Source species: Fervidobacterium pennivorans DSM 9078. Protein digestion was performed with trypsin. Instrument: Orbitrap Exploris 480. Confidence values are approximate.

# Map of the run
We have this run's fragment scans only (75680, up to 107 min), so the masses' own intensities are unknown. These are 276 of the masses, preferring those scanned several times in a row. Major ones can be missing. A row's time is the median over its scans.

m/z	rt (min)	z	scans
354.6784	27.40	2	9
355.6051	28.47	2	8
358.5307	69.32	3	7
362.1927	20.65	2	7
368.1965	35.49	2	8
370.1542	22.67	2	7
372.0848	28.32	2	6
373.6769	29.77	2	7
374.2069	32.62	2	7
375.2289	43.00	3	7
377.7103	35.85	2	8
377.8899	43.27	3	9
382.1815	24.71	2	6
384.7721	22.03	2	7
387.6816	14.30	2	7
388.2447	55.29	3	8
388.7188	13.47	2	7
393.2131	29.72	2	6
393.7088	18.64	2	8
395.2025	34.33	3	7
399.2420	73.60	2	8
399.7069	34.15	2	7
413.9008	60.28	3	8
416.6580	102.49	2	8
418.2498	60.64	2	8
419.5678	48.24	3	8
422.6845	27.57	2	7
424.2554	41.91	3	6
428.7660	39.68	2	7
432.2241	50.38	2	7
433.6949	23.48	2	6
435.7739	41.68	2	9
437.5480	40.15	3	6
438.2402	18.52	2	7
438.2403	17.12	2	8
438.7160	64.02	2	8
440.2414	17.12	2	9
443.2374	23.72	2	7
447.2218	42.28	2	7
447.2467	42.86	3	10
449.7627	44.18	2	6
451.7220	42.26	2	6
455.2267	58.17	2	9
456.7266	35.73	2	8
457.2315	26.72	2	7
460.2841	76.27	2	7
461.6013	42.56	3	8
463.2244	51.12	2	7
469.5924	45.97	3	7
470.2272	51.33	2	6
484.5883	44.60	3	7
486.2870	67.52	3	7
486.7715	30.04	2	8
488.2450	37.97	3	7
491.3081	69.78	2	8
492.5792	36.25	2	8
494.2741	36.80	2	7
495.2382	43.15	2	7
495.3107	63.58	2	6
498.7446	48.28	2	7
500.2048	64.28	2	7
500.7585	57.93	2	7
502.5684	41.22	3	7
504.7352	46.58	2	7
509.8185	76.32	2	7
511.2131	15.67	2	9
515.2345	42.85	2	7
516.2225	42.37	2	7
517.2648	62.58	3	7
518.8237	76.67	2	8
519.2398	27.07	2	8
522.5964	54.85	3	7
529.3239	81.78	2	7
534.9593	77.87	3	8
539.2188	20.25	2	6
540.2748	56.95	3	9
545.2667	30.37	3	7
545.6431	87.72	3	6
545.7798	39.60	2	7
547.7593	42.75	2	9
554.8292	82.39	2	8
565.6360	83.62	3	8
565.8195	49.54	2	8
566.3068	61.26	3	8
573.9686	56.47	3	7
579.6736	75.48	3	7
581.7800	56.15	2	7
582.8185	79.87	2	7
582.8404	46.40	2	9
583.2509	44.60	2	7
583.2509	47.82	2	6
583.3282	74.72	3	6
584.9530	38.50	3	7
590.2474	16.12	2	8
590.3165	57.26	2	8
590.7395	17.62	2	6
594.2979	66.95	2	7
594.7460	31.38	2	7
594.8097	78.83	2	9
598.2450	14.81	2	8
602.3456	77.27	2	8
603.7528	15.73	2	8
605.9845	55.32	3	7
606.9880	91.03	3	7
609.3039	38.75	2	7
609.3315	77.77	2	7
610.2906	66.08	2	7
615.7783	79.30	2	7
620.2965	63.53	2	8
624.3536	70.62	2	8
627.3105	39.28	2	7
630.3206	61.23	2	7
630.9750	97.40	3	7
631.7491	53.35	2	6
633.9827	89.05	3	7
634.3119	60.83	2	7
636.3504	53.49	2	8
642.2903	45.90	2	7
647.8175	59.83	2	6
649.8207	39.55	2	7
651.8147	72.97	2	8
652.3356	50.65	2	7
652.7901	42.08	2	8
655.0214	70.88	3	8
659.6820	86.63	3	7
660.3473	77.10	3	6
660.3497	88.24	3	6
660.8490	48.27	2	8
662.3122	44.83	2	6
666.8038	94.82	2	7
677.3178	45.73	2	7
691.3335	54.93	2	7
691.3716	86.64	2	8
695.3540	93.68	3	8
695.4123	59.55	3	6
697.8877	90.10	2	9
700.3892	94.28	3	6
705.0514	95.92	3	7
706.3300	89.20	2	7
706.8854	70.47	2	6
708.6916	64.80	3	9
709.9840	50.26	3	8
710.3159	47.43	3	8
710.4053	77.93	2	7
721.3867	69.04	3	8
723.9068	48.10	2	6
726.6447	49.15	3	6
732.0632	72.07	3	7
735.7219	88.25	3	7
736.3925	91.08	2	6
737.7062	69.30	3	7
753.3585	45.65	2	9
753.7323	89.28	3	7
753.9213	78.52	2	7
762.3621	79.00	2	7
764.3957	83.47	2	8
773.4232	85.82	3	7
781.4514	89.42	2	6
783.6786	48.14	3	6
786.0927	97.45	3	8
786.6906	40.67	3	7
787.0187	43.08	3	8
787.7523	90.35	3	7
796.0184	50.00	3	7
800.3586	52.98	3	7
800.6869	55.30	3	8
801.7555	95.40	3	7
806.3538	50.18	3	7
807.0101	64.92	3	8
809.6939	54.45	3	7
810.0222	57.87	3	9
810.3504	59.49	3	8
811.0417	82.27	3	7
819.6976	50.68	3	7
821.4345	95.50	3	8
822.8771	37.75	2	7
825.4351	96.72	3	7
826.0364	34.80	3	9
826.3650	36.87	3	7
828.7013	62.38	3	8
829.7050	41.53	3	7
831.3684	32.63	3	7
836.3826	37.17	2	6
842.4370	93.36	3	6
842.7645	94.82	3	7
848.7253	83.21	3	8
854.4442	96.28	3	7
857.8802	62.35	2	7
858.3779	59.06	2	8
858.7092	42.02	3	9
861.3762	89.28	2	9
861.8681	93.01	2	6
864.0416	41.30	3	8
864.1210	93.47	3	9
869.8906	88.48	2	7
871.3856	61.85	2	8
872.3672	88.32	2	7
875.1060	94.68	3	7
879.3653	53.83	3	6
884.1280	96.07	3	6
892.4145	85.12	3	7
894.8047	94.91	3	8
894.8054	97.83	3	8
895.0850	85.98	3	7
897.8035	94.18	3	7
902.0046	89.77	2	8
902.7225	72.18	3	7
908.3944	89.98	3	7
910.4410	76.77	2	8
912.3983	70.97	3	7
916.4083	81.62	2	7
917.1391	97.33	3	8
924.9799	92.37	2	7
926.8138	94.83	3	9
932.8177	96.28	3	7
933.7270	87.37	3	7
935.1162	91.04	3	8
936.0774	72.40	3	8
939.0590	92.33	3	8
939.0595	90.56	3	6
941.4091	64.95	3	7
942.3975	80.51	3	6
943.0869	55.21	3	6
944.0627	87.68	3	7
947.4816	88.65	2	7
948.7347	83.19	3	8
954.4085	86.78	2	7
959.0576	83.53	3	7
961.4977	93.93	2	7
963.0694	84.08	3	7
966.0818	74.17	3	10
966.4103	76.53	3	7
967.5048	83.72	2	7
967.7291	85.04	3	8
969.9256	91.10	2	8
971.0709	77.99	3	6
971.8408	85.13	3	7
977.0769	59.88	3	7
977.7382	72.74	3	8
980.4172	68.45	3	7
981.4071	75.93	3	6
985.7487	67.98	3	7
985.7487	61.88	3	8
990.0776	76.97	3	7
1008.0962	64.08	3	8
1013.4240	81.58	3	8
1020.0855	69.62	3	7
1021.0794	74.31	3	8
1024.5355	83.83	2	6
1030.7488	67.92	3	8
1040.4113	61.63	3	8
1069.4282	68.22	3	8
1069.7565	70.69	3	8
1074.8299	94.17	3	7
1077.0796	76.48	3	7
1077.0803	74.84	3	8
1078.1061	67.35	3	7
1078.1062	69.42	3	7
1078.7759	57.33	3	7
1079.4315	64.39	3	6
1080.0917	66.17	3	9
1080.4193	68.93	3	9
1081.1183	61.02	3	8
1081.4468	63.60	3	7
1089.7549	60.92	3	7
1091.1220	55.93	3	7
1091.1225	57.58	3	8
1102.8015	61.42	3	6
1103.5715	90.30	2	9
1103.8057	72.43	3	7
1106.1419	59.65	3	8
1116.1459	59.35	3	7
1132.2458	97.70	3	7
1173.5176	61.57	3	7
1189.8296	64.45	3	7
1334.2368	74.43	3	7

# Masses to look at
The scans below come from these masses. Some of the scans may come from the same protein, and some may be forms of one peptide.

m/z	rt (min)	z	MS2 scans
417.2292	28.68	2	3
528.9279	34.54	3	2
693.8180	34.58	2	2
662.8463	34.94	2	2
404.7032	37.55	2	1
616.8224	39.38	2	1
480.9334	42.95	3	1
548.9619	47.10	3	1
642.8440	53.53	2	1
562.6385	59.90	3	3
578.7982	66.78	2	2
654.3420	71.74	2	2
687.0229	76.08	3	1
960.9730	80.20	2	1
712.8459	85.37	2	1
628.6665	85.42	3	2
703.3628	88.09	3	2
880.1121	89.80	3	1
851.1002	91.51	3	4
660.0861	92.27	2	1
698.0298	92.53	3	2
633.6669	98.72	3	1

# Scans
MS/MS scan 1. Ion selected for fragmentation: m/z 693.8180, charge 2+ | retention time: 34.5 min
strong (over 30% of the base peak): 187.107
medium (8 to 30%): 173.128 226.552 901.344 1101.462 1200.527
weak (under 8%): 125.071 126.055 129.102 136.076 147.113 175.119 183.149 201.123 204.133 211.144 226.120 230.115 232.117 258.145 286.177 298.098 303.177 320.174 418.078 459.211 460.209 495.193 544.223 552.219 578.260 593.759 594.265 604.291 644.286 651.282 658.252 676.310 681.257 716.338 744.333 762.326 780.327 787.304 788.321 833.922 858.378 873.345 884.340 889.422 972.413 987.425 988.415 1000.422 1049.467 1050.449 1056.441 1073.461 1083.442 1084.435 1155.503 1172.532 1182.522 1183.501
Peptide call: VTHC(+57.02)GIDVGEDGK (0.99)
Source protein: Transketolase (Ferpe_1960, H9UER5)
Matched peaks: 129.102: y1-H2O; 147.113: y1; 173.128: a2; 187.107: y2-NH3; 201.123: b2; 204.133: y2; 298.098: int. HC(+57.02); 320.174: b3-H2O; 593.759: y11^2+; 594.265: y11^2+ isotope; 604.291: y6; 644.286: y12^2+; 889.422: y9; 1049.467: y10; 1050.449: b10-H2O; 1155.503: a11; 1183.501: b11

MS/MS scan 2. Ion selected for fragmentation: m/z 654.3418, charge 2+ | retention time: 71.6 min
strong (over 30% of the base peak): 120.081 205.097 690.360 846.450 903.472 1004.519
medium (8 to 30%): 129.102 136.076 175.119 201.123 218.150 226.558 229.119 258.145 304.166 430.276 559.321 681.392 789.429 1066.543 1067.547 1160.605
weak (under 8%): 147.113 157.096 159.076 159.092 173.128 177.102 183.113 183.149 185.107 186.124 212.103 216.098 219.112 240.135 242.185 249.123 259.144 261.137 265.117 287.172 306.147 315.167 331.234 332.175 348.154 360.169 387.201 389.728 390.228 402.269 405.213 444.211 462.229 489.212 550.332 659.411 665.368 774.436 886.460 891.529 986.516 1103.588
Peptide call: not identified
Several fragments fit a peptide of similar m/z: IDLKPNPLYEDSGIALAK (3+, m/z 653.03): 147.113: y1; 218.150: y2; 229.119: b2; 331.234: y3; 402.269: y4; 659.411: y7; 681.392: b6; 774.436: y8; 891.529: b8; 1066.543: y10

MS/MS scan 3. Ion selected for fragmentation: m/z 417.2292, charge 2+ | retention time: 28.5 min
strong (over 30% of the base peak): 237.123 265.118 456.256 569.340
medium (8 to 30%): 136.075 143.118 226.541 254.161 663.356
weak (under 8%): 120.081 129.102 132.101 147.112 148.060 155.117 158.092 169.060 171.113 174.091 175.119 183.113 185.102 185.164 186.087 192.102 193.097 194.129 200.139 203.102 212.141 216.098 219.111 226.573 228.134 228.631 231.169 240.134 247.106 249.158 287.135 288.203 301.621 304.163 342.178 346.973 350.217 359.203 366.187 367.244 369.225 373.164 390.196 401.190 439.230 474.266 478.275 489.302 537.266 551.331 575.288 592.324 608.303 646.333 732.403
Peptide call: TYIPRPS (0.99)
Source protein: Beta-glucosidase/6-phospho-beta-glucosidase/beta-galactosidase (Ferpe_1843, H9UEF1)
Matched peaks: 136.075: Y immonium; 203.102: y2; 228.631: y4^2+; 237.123: a2; 247.106: b2-H2O; 254.161: int. PR; 265.118: b2; 342.178: y3-NH3; 359.203: y3; 367.244: int. IPR; 439.230: y4-NH3; 456.256: y4; 551.331: y5-H2O; 569.340: y5; 732.403: y6

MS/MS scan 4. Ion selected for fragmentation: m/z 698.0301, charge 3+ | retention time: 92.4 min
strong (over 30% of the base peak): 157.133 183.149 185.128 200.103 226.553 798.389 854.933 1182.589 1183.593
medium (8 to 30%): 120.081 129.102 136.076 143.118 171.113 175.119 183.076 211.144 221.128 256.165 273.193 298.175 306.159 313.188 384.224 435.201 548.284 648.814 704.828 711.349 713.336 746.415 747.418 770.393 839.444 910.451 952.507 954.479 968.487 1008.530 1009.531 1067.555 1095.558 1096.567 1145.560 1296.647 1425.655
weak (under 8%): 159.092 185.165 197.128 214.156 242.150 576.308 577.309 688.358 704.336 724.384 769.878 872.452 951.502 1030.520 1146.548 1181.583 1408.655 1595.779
Peptide call: ALAQLGIENDVEKYLEMR (0.99)
Source protein: Transketolase (Ferpe_1960, H9UER5)
Matched peaks: 136.076: Y immonium; 143.118: int. LG-CO; 157.133: a2; 171.113: int. LG; 175.119: y1; 185.128: b2; 200.103: int. AQ; 214.156: int. QL-CO; 242.150: int. QL; 256.165: b3; 306.159: y2; 313.188: int. LAQ; 384.224: b4; 435.201: y3; 548.284: y4; 648.814: y10^2+; 704.336: y11-H2O^2+; 704.828: y11-NH3^2+; 711.349: y5; 713.336: y11^2+; 769.878: y12^2+; 798.389: y13^2+; 839.444: y6; 854.933: y14^2+; 910.451: y15-NH3^2+; 954.479: y16^2+; 968.487: y7; 1067.555: y8; 1182.589: y9; 1425.655: y11; 1595.779: y13

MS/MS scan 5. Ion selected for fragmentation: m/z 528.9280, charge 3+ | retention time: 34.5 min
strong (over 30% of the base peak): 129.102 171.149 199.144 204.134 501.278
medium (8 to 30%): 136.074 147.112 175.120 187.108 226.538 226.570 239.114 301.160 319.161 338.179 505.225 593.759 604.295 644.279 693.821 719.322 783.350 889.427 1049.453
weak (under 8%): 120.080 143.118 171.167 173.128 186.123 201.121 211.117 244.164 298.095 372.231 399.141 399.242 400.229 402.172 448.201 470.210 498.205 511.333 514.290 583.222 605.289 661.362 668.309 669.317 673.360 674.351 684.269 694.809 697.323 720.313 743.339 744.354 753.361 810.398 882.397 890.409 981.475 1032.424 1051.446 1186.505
Against scan 1, this peptide measures about 198.14 Da heavier. The peaks in common include that scan's y1, y2, y6, y9, y10, y11^2+ and y12^2+.
Peptide call: VVVTHC(+57.02)GIDVGEDGK (0.99)
Source protein: Transketolase (Ferpe_1960, H9UER5)
Matched peaks: 129.102: y1-H2O; 147.112: y1; 171.149: a2; 173.128: int. VT-CO; 186.123: y2-H2O; 187.108: y2-NH3; 199.144: b2; 201.121: int. VT; 204.134: y2; 211.117: int. TH-CO; 239.114: int. TH; 298.095: int. HC(+57.02); 319.161: y3; 338.179: int. VTH; 399.141: int. THC(+57.02); 448.201: y4; 505.225: y5; 593.759: y11^2+; 604.295: y6; 644.279: y12^2+; 693.821: y13^2+; 719.322: y7; 753.361: b7; 889.427: y9; 981.475: b9; 1032.424: y10-NH3; 1049.453: y10; 1186.505: y11

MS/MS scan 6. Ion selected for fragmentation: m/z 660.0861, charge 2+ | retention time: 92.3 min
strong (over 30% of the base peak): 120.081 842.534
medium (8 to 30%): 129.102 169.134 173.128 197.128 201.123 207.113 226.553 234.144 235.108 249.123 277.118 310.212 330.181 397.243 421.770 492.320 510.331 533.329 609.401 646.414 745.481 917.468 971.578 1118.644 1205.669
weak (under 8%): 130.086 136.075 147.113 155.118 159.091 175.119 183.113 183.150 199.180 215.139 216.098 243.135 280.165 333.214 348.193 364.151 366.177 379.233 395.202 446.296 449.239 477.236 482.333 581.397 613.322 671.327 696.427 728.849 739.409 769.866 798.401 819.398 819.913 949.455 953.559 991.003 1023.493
Peptide call: none found
Several fragments fit a peptide of similar m/z: LSFEPVISLVSK (2+, m/z 659.88): 147.113: y1; 201.123: b2; 234.144: y2; 333.214: y3; 348.193: b3; 446.296: y4; 477.236: b4; 533.329: y5; 646.414: y6; 745.481: y7; 842.534: y8; 971.578: y9; 1118.644: y10

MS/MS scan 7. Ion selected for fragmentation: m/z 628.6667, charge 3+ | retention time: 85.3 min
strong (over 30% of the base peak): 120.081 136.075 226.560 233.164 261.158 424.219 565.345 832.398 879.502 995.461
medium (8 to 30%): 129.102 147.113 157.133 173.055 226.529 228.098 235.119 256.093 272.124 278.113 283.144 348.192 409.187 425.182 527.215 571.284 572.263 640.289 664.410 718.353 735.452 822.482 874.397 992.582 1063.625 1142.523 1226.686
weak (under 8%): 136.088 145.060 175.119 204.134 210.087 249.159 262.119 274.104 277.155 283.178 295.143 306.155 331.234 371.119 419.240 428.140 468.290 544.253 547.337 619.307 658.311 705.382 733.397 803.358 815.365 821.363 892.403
Peptide call: DGTDGVIYAIGSAVPHALK (0.99)
Source protein: Transketolase (Ferpe_1960, H9UER5)
Matched peaks: 129.102: y1-H2O; 136.075: Y immonium; 145.060: a2; 147.113: y1; 173.055: b2; 256.093: b3-H2O; 272.124: int. DGV; 274.104: b3; 283.178: y5^2+; 306.155: int. PHA; 331.234: y3; 348.192: int. IYA; 371.119: b4-H2O; 419.240: int. PHAL; 428.140: b5-H2O; 468.290: y4; 527.215: b6-H2O; 565.345: y5; 640.289: b7-H2O; 658.311: b7; 664.410: y6; 735.452: y7; 803.358: b8-H2O; 821.363: b8; 822.482: y8; 874.397: b9-H2O; 879.502: y9; 892.403: b9; 992.582: y10; 1063.625: y11; 1226.686: y12

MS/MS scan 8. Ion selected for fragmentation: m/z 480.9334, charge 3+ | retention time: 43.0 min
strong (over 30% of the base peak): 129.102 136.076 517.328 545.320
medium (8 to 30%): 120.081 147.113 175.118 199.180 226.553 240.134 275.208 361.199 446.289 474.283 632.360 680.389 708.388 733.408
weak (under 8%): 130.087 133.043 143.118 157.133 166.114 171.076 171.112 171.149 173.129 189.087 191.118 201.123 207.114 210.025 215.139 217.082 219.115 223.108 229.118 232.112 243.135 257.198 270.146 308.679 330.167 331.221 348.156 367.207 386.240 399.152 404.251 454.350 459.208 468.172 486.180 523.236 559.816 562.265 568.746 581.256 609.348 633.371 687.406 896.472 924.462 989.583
Peptide call: RFGLAYTDLEKK (0.99)
Source protein: Beta-glucosidase/6-phospho-beta-glucosidase/beta-galactosidase (Ferpe_1843, H9UEF1)
Matched peaks: 120.081: F immonium; 129.102: y1-H2O; 130.087: y1-NH3; 136.076: Y immonium; 143.118: int. GL-CO; 147.113: y1; 171.112: int. GL; 189.087: int. TD-CO; 201.123: int. DL-CO; 215.139: int. LE-CO; 217.082: int. TD; 229.118: int. DL; 243.135: int. LE; 257.198: y2-H2O; 275.208: y2; 330.167: int. TDL; 361.199: b3; 367.207: y6^2+; 386.240: y3-H2O; 404.251: y3; 446.289: a4; 459.208: int. TDLE; 474.283: b4; 517.328: a5; 545.320: b5; 632.360: y5; 680.389: a6; 708.388: b6; 733.408: y6; 896.472: y7; 924.462: b8

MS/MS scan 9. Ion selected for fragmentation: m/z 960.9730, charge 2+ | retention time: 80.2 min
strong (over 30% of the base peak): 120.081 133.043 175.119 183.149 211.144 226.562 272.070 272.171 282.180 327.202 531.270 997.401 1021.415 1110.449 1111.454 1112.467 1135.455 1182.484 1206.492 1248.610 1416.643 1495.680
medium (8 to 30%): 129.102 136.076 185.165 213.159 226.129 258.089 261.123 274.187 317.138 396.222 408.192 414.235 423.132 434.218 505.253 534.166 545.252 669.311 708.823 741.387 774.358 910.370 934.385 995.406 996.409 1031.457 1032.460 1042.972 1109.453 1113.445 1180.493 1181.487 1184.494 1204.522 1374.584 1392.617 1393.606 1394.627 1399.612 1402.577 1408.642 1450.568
Peptide call: VINVSC(+57.02)PYDLDEEVLR (0.90)
Source protein: Transketolase (Ferpe_1960, H9UER5)
Matched peaks: 133.043: C(cam) immonium; 136.076: Y immonium; 175.119: y1; 185.165: a2; 213.159: b2; 327.202: b3; 1031.457: b9-NH3; 1248.610: y10; 1408.642: y11; 1495.680: y12

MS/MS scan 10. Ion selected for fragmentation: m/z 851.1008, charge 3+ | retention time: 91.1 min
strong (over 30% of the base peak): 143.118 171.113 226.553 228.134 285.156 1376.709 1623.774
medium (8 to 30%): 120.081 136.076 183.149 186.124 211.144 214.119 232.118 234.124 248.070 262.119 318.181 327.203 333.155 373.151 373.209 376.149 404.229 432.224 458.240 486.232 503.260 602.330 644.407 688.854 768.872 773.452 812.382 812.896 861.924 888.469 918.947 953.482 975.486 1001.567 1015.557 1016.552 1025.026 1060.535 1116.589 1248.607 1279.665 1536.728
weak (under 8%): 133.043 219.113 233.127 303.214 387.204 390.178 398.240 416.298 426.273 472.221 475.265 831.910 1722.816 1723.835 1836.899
Peptide call: GLNFAVINVSC(+57.02)PYDLDEEVLRK (0.99)
Source protein: Transketolase (Ferpe_1960, H9UER5)
Matched peaks: 120.081: F immonium; 133.043: C(cam) immonium; 136.076: Y immonium; 143.118: a2; 171.113: b2; 186.124: int. NV-CO; 214.119: int. NV; 219.113: int. FA; 228.134: int. LN; 234.124: int. NF-CO; 248.070: int. SC(+57.02); 262.119: int. NF; 285.156: b3; 303.214: y2; 318.181: int. FAV; 327.203: int. VIN; 333.155: int. NFA; 376.149: int. PYD; 398.240: int. AVIN; 404.229: a4; 416.298: y3; 426.273: int. VINV; 432.224: b4; 475.265: a5; 486.232: b5-NH3; 503.260: b5; 602.330: b6; 644.407: y5; 688.854: y11^2+; 768.872: y12^2+; 773.452: y6; 812.382: y13^2+; 861.924: y14^2+; 888.469: y7; 918.947: y15^2+; 975.486: y16^2+; 1001.567: y8; 1015.557: b10; 1016.552: b10 isotope; 1025.026: y17^2+; 1060.535: y18^2+; 1116.589: y9; 1279.665: y10; 1376.709: y11; 1536.728: y12; 1623.774: y13; 1722.816: y14; 1836.899: y15

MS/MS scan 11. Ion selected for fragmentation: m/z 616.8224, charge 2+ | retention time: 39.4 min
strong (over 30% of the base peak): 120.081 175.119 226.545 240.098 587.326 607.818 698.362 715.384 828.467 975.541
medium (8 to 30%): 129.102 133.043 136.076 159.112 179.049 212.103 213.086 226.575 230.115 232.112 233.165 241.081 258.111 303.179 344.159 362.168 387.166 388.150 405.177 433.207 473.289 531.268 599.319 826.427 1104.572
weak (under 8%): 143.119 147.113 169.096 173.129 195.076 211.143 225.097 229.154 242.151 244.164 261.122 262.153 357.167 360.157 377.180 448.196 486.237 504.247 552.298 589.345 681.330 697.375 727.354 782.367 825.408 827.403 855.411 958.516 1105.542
Peptide call: QEFIQNGIQR (0.99)
Source protein: D-alanine--D-alanine ligase (ddl, H9UEC0)
Matched peaks: 120.081: F immonium; 175.119: y1; 230.115: a2; 240.098: b2-H2O; 241.081: b2-NH3; 242.151: int. IQ; 258.111: b2; 303.179: y2; 377.180: a3; 387.166: b3-H2O; 388.150: b3-NH3; 405.177: b3; 473.289: y4; 587.326: y5; 607.818: parent-H2O^2+; 698.362: y6-NH3; 715.384: y6; 828.467: y7; 958.516: y8-NH3; 975.541: y8; 1104.572: y9

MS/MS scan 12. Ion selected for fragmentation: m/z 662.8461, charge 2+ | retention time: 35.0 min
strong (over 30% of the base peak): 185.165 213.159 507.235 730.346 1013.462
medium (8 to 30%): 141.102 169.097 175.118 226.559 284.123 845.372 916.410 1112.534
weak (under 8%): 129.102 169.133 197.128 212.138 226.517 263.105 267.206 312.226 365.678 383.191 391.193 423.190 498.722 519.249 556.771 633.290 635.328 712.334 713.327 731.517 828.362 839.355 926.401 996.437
Peptide call: VIVPADPNQTDR (0.99)
Source protein: Transketolase (Ferpe_1960, H9UER5)
Matched peaks: 141.102: int. PA-CO; 169.097: int. PA; 169.133: int. VP-CO; 175.118: y1; 185.165: a2; 197.128: int. VP; 213.159: b2; 284.123: int. PAD; 312.226: b3; 365.678: y6^2+; 383.191: int. VPAD; 391.193: y3; 423.190: y7^2+; 498.722: y9-NH3^2+; 507.235: y9^2+; 519.249: y4; 556.771: y10^2+; 633.290: y5; 712.334: y6-H2O; 730.346: y6; 845.372: y7; 916.410: y8; 996.437: y9-NH3; 1013.462: y9; 1112.534: y10

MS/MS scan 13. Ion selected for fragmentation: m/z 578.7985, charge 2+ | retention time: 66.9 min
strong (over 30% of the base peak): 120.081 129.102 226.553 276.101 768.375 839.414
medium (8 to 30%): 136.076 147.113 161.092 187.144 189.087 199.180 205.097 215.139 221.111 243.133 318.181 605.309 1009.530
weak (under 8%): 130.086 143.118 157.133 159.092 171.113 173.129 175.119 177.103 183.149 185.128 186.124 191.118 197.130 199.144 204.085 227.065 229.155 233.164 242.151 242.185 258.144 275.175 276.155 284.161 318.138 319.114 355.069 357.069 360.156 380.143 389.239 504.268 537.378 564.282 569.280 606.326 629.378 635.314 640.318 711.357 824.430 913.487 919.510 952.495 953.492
Peptide call: FGLAYTDLEK (0.99)
Source protein: Beta-glucosidase/6-phospho-beta-glucosidase/beta-galactosidase (Ferpe_1843, H9UEF1)
Matched peaks: 120.081: F immonium; 129.102: y1-H2O; 130.086: y1-NH3; 136.076: Y immonium; 143.118: int. GL-CO; 147.113: y1; 157.133: int. LA-CO; 171.113: int. GL; 177.103: a2; 185.128: int. LA; 205.097: b2; 215.139: int. LE-CO; 242.151: int. GLA; 243.133: int. LE; 258.144: y2-H2O; 276.155: y2; 318.181: b3; 380.143: int. YTD; 389.239: y3; 504.268: y4; 605.309: y5; 635.314: b6-H2O; 768.375: y6; 839.414: y7; 952.495: y8; 953.492: y8 isotope; 1009.530: y9

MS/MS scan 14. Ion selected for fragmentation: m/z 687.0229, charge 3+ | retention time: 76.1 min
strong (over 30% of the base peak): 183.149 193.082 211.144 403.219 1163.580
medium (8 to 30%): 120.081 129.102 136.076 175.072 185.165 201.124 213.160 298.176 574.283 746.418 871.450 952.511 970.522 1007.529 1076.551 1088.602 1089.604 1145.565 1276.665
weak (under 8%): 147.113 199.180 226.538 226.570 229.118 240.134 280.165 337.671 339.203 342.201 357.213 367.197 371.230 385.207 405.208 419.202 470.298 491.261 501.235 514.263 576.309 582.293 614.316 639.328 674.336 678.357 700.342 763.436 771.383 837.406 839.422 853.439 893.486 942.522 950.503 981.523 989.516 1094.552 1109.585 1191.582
Peptide call: THHALNYIGAPLAWYGFK (0.90)
Source protein: Transketolase (Ferpe_1960, H9UER5)
Matched peaks: 120.081: F immonium; 129.102: y1-H2O; 136.076: Y immonium; 147.113: y1; 337.671: b6^2+; 419.202: b7^2+; 491.261: y8^2+; 514.263: y4; 674.336: b6; 700.342: y5; 771.383: y6; 837.406: b7; 950.503: b8; 981.523: y8; 1109.585: y10

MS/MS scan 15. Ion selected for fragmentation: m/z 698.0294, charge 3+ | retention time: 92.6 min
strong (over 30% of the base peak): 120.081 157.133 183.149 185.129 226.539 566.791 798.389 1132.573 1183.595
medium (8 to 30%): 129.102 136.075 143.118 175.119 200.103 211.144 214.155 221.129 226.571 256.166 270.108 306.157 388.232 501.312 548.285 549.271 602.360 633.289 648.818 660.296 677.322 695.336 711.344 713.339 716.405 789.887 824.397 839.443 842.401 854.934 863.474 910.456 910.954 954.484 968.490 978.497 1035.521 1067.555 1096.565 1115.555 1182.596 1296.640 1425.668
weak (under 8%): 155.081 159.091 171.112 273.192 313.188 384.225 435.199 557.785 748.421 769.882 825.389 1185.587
Same precursor as scan 4 and at about the same time. Shared peaks include scan 4's y9, y10^2+, y11, y11^2+, y12^2+, y13^2+, y14^2+ and y16^2+.
Peptide call: ALAQLGIENDVEKYLEMR (0.99)
Source protein: Transketolase (Ferpe_1960, H9UER5)
Matched peaks: 136.075: Y immonium; 157.133: a2; 175.119: y1; 185.129: b2; 256.166: b3; 306.157: y2; 313.188: int. LAQ; 384.225: b4; 435.199: y3; 548.285: y4; 648.818: y10^2+; 711.344: y5; 713.339: y11^2+; 769.882: y12^2+; 789.887: y13-NH3^2+; 798.389: y13^2+; 839.443: y6; 854.934: y14^2+; 910.456: y15-NH3^2+; 910.954: y15-NH3^2+ isotope; 954.484: y16^2+; 968.490: y7; 1067.555: y8; 1182.596: y9; 1296.640: y10; 1425.668: y11

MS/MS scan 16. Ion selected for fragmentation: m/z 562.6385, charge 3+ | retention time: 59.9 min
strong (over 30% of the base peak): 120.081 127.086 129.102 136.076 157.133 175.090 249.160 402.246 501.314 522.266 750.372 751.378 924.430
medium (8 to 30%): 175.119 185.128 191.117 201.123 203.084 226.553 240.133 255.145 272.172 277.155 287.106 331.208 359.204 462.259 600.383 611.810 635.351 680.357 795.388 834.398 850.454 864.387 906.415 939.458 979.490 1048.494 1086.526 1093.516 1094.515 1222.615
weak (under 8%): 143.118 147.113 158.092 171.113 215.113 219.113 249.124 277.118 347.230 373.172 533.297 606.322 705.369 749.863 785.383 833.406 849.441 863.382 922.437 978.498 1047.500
Peptide call: YIAKEYGNFVVAVGR (0.99)
Source protein: Transketolase (Ferpe_1960, H9UER5)
Matched peaks: 120.081: F immonium; 136.076: Y immonium; 158.092: y1-NH3; 175.119: y1; 215.113: y2-NH3; 249.160: a2; 277.155: b2; 331.208: y3; 402.246: y4; 501.314: y5; 600.383: y6; 922.437: b8-NH3; 939.458: b8; 1086.526: b9

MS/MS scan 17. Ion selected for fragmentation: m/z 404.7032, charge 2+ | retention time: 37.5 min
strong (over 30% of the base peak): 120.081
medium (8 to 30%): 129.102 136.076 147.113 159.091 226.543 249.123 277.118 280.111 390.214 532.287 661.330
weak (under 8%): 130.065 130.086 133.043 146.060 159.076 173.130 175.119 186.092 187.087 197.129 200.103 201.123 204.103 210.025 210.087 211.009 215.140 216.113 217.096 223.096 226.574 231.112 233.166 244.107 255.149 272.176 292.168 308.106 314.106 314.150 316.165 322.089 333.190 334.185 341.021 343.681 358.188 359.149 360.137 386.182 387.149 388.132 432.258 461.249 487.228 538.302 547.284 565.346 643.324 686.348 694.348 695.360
Peptide call: FEAAGWK (0.99)
Source protein: Transketolase (Ferpe_1960, H9UER5)
Matched peaks: 120.081: F immonium; 129.102: y1-H2O; 130.086: y1-NH3; 147.113: y1; 159.091: W immonium; 200.103: int. AAG; 216.113: int. GW-CO; 244.107: int. GW; 249.123: a2; 277.118: b2; 316.165: y2-NH3; 333.190: y2; 386.182: int. AAGW; 390.214: y3; 461.249: y4; 532.287: y5; 643.324: y6-H2O; 661.330: y6

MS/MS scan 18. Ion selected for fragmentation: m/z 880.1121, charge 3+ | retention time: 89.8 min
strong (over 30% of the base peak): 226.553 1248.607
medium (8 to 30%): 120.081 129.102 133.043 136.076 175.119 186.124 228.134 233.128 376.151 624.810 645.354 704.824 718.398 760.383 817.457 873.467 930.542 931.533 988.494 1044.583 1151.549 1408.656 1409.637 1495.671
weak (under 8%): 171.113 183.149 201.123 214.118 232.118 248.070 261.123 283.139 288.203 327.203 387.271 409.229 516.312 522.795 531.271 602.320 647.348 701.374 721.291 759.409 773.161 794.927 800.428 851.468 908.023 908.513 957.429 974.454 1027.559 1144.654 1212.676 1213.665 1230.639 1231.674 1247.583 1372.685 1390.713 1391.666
Against scan 9, the neutral mass is about 717.38 Da heavier. Recurring here: scan 9's y1, y10 and y12. Moved by the same mass: that scan's b2 to 930.542 (b9 here), b3 to 1044.583 (b10 here).
Peptide call: SKGLNFAVINVSC(+57.02)PYDLDEEVLR (0.98)
Source protein: Transketolase (Ferpe_1960, H9UER5)
Matched peaks: 120.081: F immonium; 133.043: C(cam) immonium; 136.076: Y immonium; 171.113: int. GL; 175.119: y1; 186.124: int. KG; 214.118: int. NV; 228.134: int. LN; 233.128: int. PY-CO; 248.070: int. SC(+57.02); 261.123: int. PY; 288.203: y2; 327.203: int. VIN; 376.151: int. PYD; 387.271: y3; 409.229: b8^2+; 516.312: y4; 522.795: b10^2+; 624.810: y10^2+; 645.354: y5; 647.348: b6; 704.824: y11^2+; 760.383: y6; 800.428: b8-NH3; 817.457: b8; 873.467: y7; 930.542: b9; 988.494: y8; 1027.559: b10-NH3; 1044.583: b10; 1151.549: y9; 1212.676: b12-H2O; 1213.665: b12-NH3; 1248.607: y10; 1390.713: b13; 1495.671: y12

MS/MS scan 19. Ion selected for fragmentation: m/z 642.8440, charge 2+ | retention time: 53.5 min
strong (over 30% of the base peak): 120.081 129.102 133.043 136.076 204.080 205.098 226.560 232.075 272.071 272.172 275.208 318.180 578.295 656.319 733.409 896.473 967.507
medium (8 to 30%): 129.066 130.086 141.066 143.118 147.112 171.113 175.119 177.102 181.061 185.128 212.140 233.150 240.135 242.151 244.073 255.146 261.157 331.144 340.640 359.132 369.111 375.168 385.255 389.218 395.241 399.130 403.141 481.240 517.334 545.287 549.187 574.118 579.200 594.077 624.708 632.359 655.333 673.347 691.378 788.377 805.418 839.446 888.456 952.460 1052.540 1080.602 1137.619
Compared with scan 13, the neutral mass is about 128.09 Da heavier. The peaks in common include that scan's b2, b3 and y1. Shifted by that mass: scan 13's y3 to 517.334 (y4 here), y4 to 632.359 (y5 here), y5 to 733.409 (y6 here), y6 to 896.473 (y7 here), y7 to 967.507 (y8 here).
Peptide call: FGLAYTDLEKK (0.99)
Source protein: Beta-glucosidase/6-phospho-beta-glucosidase/beta-galactosidase (Ferpe_1843, H9UEF1)
Matched peaks: 120.081: F immonium; 129.102: y1-H2O; 130.086: y1-NH3; 136.076: Y immonium; 147.112: y1; 177.102: a2; 205.098: b2; 242.151: int. GLA; 275.208: y2; 318.180: b3; 389.218: b4; 517.334: y4; 632.359: y5; 733.409: y6; 896.473: y7; 967.507: y8; 1080.602: y9; 1137.619: y10
Probably mixed in: C(+57.02)AVM(+15.99)NLPYGGGK (2+, m/z 641.80): 232.075: b2; 261.157: y3; 331.144: b3; 481.240: y5; 578.295: y6; 691.378: y7; 805.418: y8; 952.460: y9

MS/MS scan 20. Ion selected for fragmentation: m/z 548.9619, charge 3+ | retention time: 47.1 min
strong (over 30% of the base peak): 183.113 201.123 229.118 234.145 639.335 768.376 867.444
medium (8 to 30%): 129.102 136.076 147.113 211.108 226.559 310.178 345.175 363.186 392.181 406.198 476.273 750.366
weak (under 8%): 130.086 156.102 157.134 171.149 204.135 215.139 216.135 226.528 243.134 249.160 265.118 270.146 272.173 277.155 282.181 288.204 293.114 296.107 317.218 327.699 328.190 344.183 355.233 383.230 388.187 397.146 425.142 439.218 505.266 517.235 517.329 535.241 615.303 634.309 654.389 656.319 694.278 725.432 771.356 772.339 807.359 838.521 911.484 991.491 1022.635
Peptide call: DDGHPTAIIAHTVIGK (0.90)
Source protein: Transketolase (Ferpe_1960, H9UER5)
Matched peaks: 129.102: y1-H2O; 130.086: y1-NH3; 147.113: y1; 204.135: y2; 317.218: y3; 327.699: y6^2+; 397.146: a4; 425.142: b4; 517.329: y5; 615.303: b12^2+; 654.389: y6; 694.278: b7; 725.432: y7; 807.359: b8; 838.521: y8; 991.491: b10; 1022.635: y10
Probably mixed in: EVVEYLESK (2+, m/z 548.28): 229.118: b2; 234.145: y2; 363.186: y3; 476.273: y4; 639.335: y5; 768.376: y6; 867.444: y7

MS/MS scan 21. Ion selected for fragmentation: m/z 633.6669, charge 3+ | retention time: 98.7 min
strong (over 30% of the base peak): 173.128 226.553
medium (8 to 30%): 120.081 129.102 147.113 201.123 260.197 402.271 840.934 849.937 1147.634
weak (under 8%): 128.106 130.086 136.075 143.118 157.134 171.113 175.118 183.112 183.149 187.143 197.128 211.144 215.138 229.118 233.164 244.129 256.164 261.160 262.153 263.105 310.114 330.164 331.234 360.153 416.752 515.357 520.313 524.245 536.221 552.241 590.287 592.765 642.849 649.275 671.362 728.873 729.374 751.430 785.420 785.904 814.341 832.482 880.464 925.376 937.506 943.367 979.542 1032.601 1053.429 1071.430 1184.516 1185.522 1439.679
Peptide call: TVEIDGHDFEQILAALK (0.99)
Source protein: Transketolase (Ferpe_1960, H9UER5)
Matched peaks: 120.081: F immonium; 129.102: y1-H2O; 130.086: y1-NH3; 147.113: y1; 173.128: a2; 183.112: b2-H2O; 201.123: b2; 229.118: int. VE; 256.164: int. LAA; 260.197: y2; 263.105: int. DF; 310.114: int. DGH; 330.164: b3; 331.234: y3; 402.271: y4; 515.357: y5; 642.849: y11^2+; 671.362: y12^2+; 728.873: y13^2+; 729.374: y13^2+ isotope; 785.420: y14^2+; 840.934: y15-H2O^2+; 849.937: y15^2+; 1032.601: y9; 1147.634: y10

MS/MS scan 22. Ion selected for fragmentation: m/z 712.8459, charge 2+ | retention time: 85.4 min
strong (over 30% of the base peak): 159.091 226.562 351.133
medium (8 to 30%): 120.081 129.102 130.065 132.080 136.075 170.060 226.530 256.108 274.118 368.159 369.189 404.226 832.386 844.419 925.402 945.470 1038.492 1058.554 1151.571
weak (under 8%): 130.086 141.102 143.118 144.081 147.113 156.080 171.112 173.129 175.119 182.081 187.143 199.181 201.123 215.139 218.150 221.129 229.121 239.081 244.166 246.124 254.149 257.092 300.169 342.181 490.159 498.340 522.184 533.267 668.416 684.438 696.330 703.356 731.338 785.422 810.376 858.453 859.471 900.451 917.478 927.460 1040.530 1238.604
Peptide call: WSIIDNYEWAK (0.99)
Source protein: Beta-glucosidase/6-phospho-beta-glucosidase/beta-galactosidase (Ferpe_1843, H9UEF1)
Matched peaks: 129.102: y1-H2O; 130.086: y1-NH3; 136.075: Y immonium; 147.113: y1; 159.091: W immonium; 201.123: y2-NH3; 218.150: y2; 246.124: a2; 256.108: b2-H2O; 274.118: b2; 369.189: b3-H2O; 404.226: y3; 522.184: int. DNYE; 533.267: y4; 696.330: y5; 810.376: y6; 925.402: y7; 1038.492: y8; 1151.571: y9; 1238.604: y10

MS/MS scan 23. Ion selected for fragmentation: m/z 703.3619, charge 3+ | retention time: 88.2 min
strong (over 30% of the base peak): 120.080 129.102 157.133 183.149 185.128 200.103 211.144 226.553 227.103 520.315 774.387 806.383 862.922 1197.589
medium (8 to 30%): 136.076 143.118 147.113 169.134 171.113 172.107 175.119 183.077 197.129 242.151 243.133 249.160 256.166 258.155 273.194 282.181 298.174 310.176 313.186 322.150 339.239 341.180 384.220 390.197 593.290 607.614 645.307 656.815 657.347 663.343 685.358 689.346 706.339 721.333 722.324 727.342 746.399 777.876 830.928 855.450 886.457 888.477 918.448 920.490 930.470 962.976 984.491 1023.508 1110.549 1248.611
Compared with scan 4, the neutral mass is about 16.00 Da heavier. Shared peaks include that scan's b2, b3, b4 and y1. Moved by the same mass, divided by the ion's charge: that scan's y2 to 322.150, y5 to 727.342, y6 to 855.450, y7 to 984.491, y10^2+ to 656.815.
Peptide call: ALAQLGIENDVEKYLEM(+15.99)R (0.99)
Source protein: Transketolase (Ferpe_1960, H9UER5)
Matched peaks: 136.076: Y immonium; 157.133: a2; 175.119: y1; 185.128: b2; 256.166: b3; 258.155: y2-CH4SO; 313.186: int. LAQ; 322.150: y2; 384.220: b4; 656.815: y10^2+; 663.343: y5-CH4SO; 721.333: y11^2+; 727.342: y5; 774.387: y13-CH4SO^2+; 777.876: y12^2+; 806.383: y13^2+; 830.928: y14-CH4SO^2+; 855.450: y6; 862.922: y14^2+; 918.448: y15-NH3^2+; 984.491: y7; 1248.611: y10-CH4SO

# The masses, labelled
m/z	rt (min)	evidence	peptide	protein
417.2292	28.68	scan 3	TYIPRPS	Beta-glucosidase/6-phospho-beta-glucosidase/beta-galactosidase (H9UEF1)
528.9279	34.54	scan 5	VVVTHC(+57.02)GIDVGEDGK	Transketolase (H9UER5)
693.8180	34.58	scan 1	VTHC(+57.02)GIDVGEDGK	Transketolase (H9UER5)
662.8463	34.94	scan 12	VIVPADPNQTDR	Transketolase (H9UER5)
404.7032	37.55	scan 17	FEAAGWK	Transketolase (H9UER5)
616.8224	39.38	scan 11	QEFIQNGIQR	ddl
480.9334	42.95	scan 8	RFGLAYTDLEKK	Beta-glucosidase/6-phospho-beta-glucosidase/beta-galactosidase (H9UEF1)
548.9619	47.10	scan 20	DDGHPTAIIAHTVIGK	Transketolase (H9UER5)
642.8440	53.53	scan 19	FGLAYTDLEKK	Beta-glucosidase/6-phospho-beta-glucosidase/beta-galactosidase (H9UEF1)
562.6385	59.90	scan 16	YIAKEYGNFVVAVGR	Transketolase (H9UER5)
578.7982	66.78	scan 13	FGLAYTDLEK	Beta-glucosidase/6-phospho-beta-glucosidase/beta-galactosidase (H9UEF1)
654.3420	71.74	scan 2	unknown	-
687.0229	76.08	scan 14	THHALNYIGAPLAWYGFK	Transketolase (H9UER5)
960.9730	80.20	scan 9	VINVSC(+57.02)PYDLDEEVLR	Transketolase (H9UER5)
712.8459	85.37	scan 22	WSIIDNYEWAK	Beta-glucosidase/6-phospho-beta-glucosidase/beta-galactosidase (H9UEF1)
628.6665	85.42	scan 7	DGTDGVIYAIGSAVPHALK	Transketolase (H9UER5)
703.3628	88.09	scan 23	ALAQLGIENDVEKYLEM(+15.99)R	Transketolase (H9UER5)
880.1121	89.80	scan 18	SKGLNFAVINVSC(+57.02)PYDLDEEVLR	Transketolase (H9UER5)
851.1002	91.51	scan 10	GLNFAVINVSC(+57.02)PYDLDEEVLRK	Transketolase (H9UER5)
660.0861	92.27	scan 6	unknown	-
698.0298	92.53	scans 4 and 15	ALAQLGIENDVEKYLEMR	Transketolase (H9UER5)
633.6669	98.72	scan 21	TVEIDGHDFEQILAALK	Transketolase (H9UER5)

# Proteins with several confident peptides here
- Scans 1, 4, 5, 7, 9, 10, 12, 14, 15, 16, 17, 18, 20, 21 and 23: 13 peptides of Transketolase (Ferpe_1960, H9UER5). These scans cover residues 197-220, 224-239, 263-280, 408-452, 456-470, 501-519 and 526-549 of its 621 residues.
- Scans 3, 8, 13, 19 and 22: 5 peptides of Beta-glucosidase/6-phospho-beta-glucosidase/beta-galactosidase (Ferpe_1843, H9UEF1). These scans cover residues 405-415 and 420-438 of its 465 residues.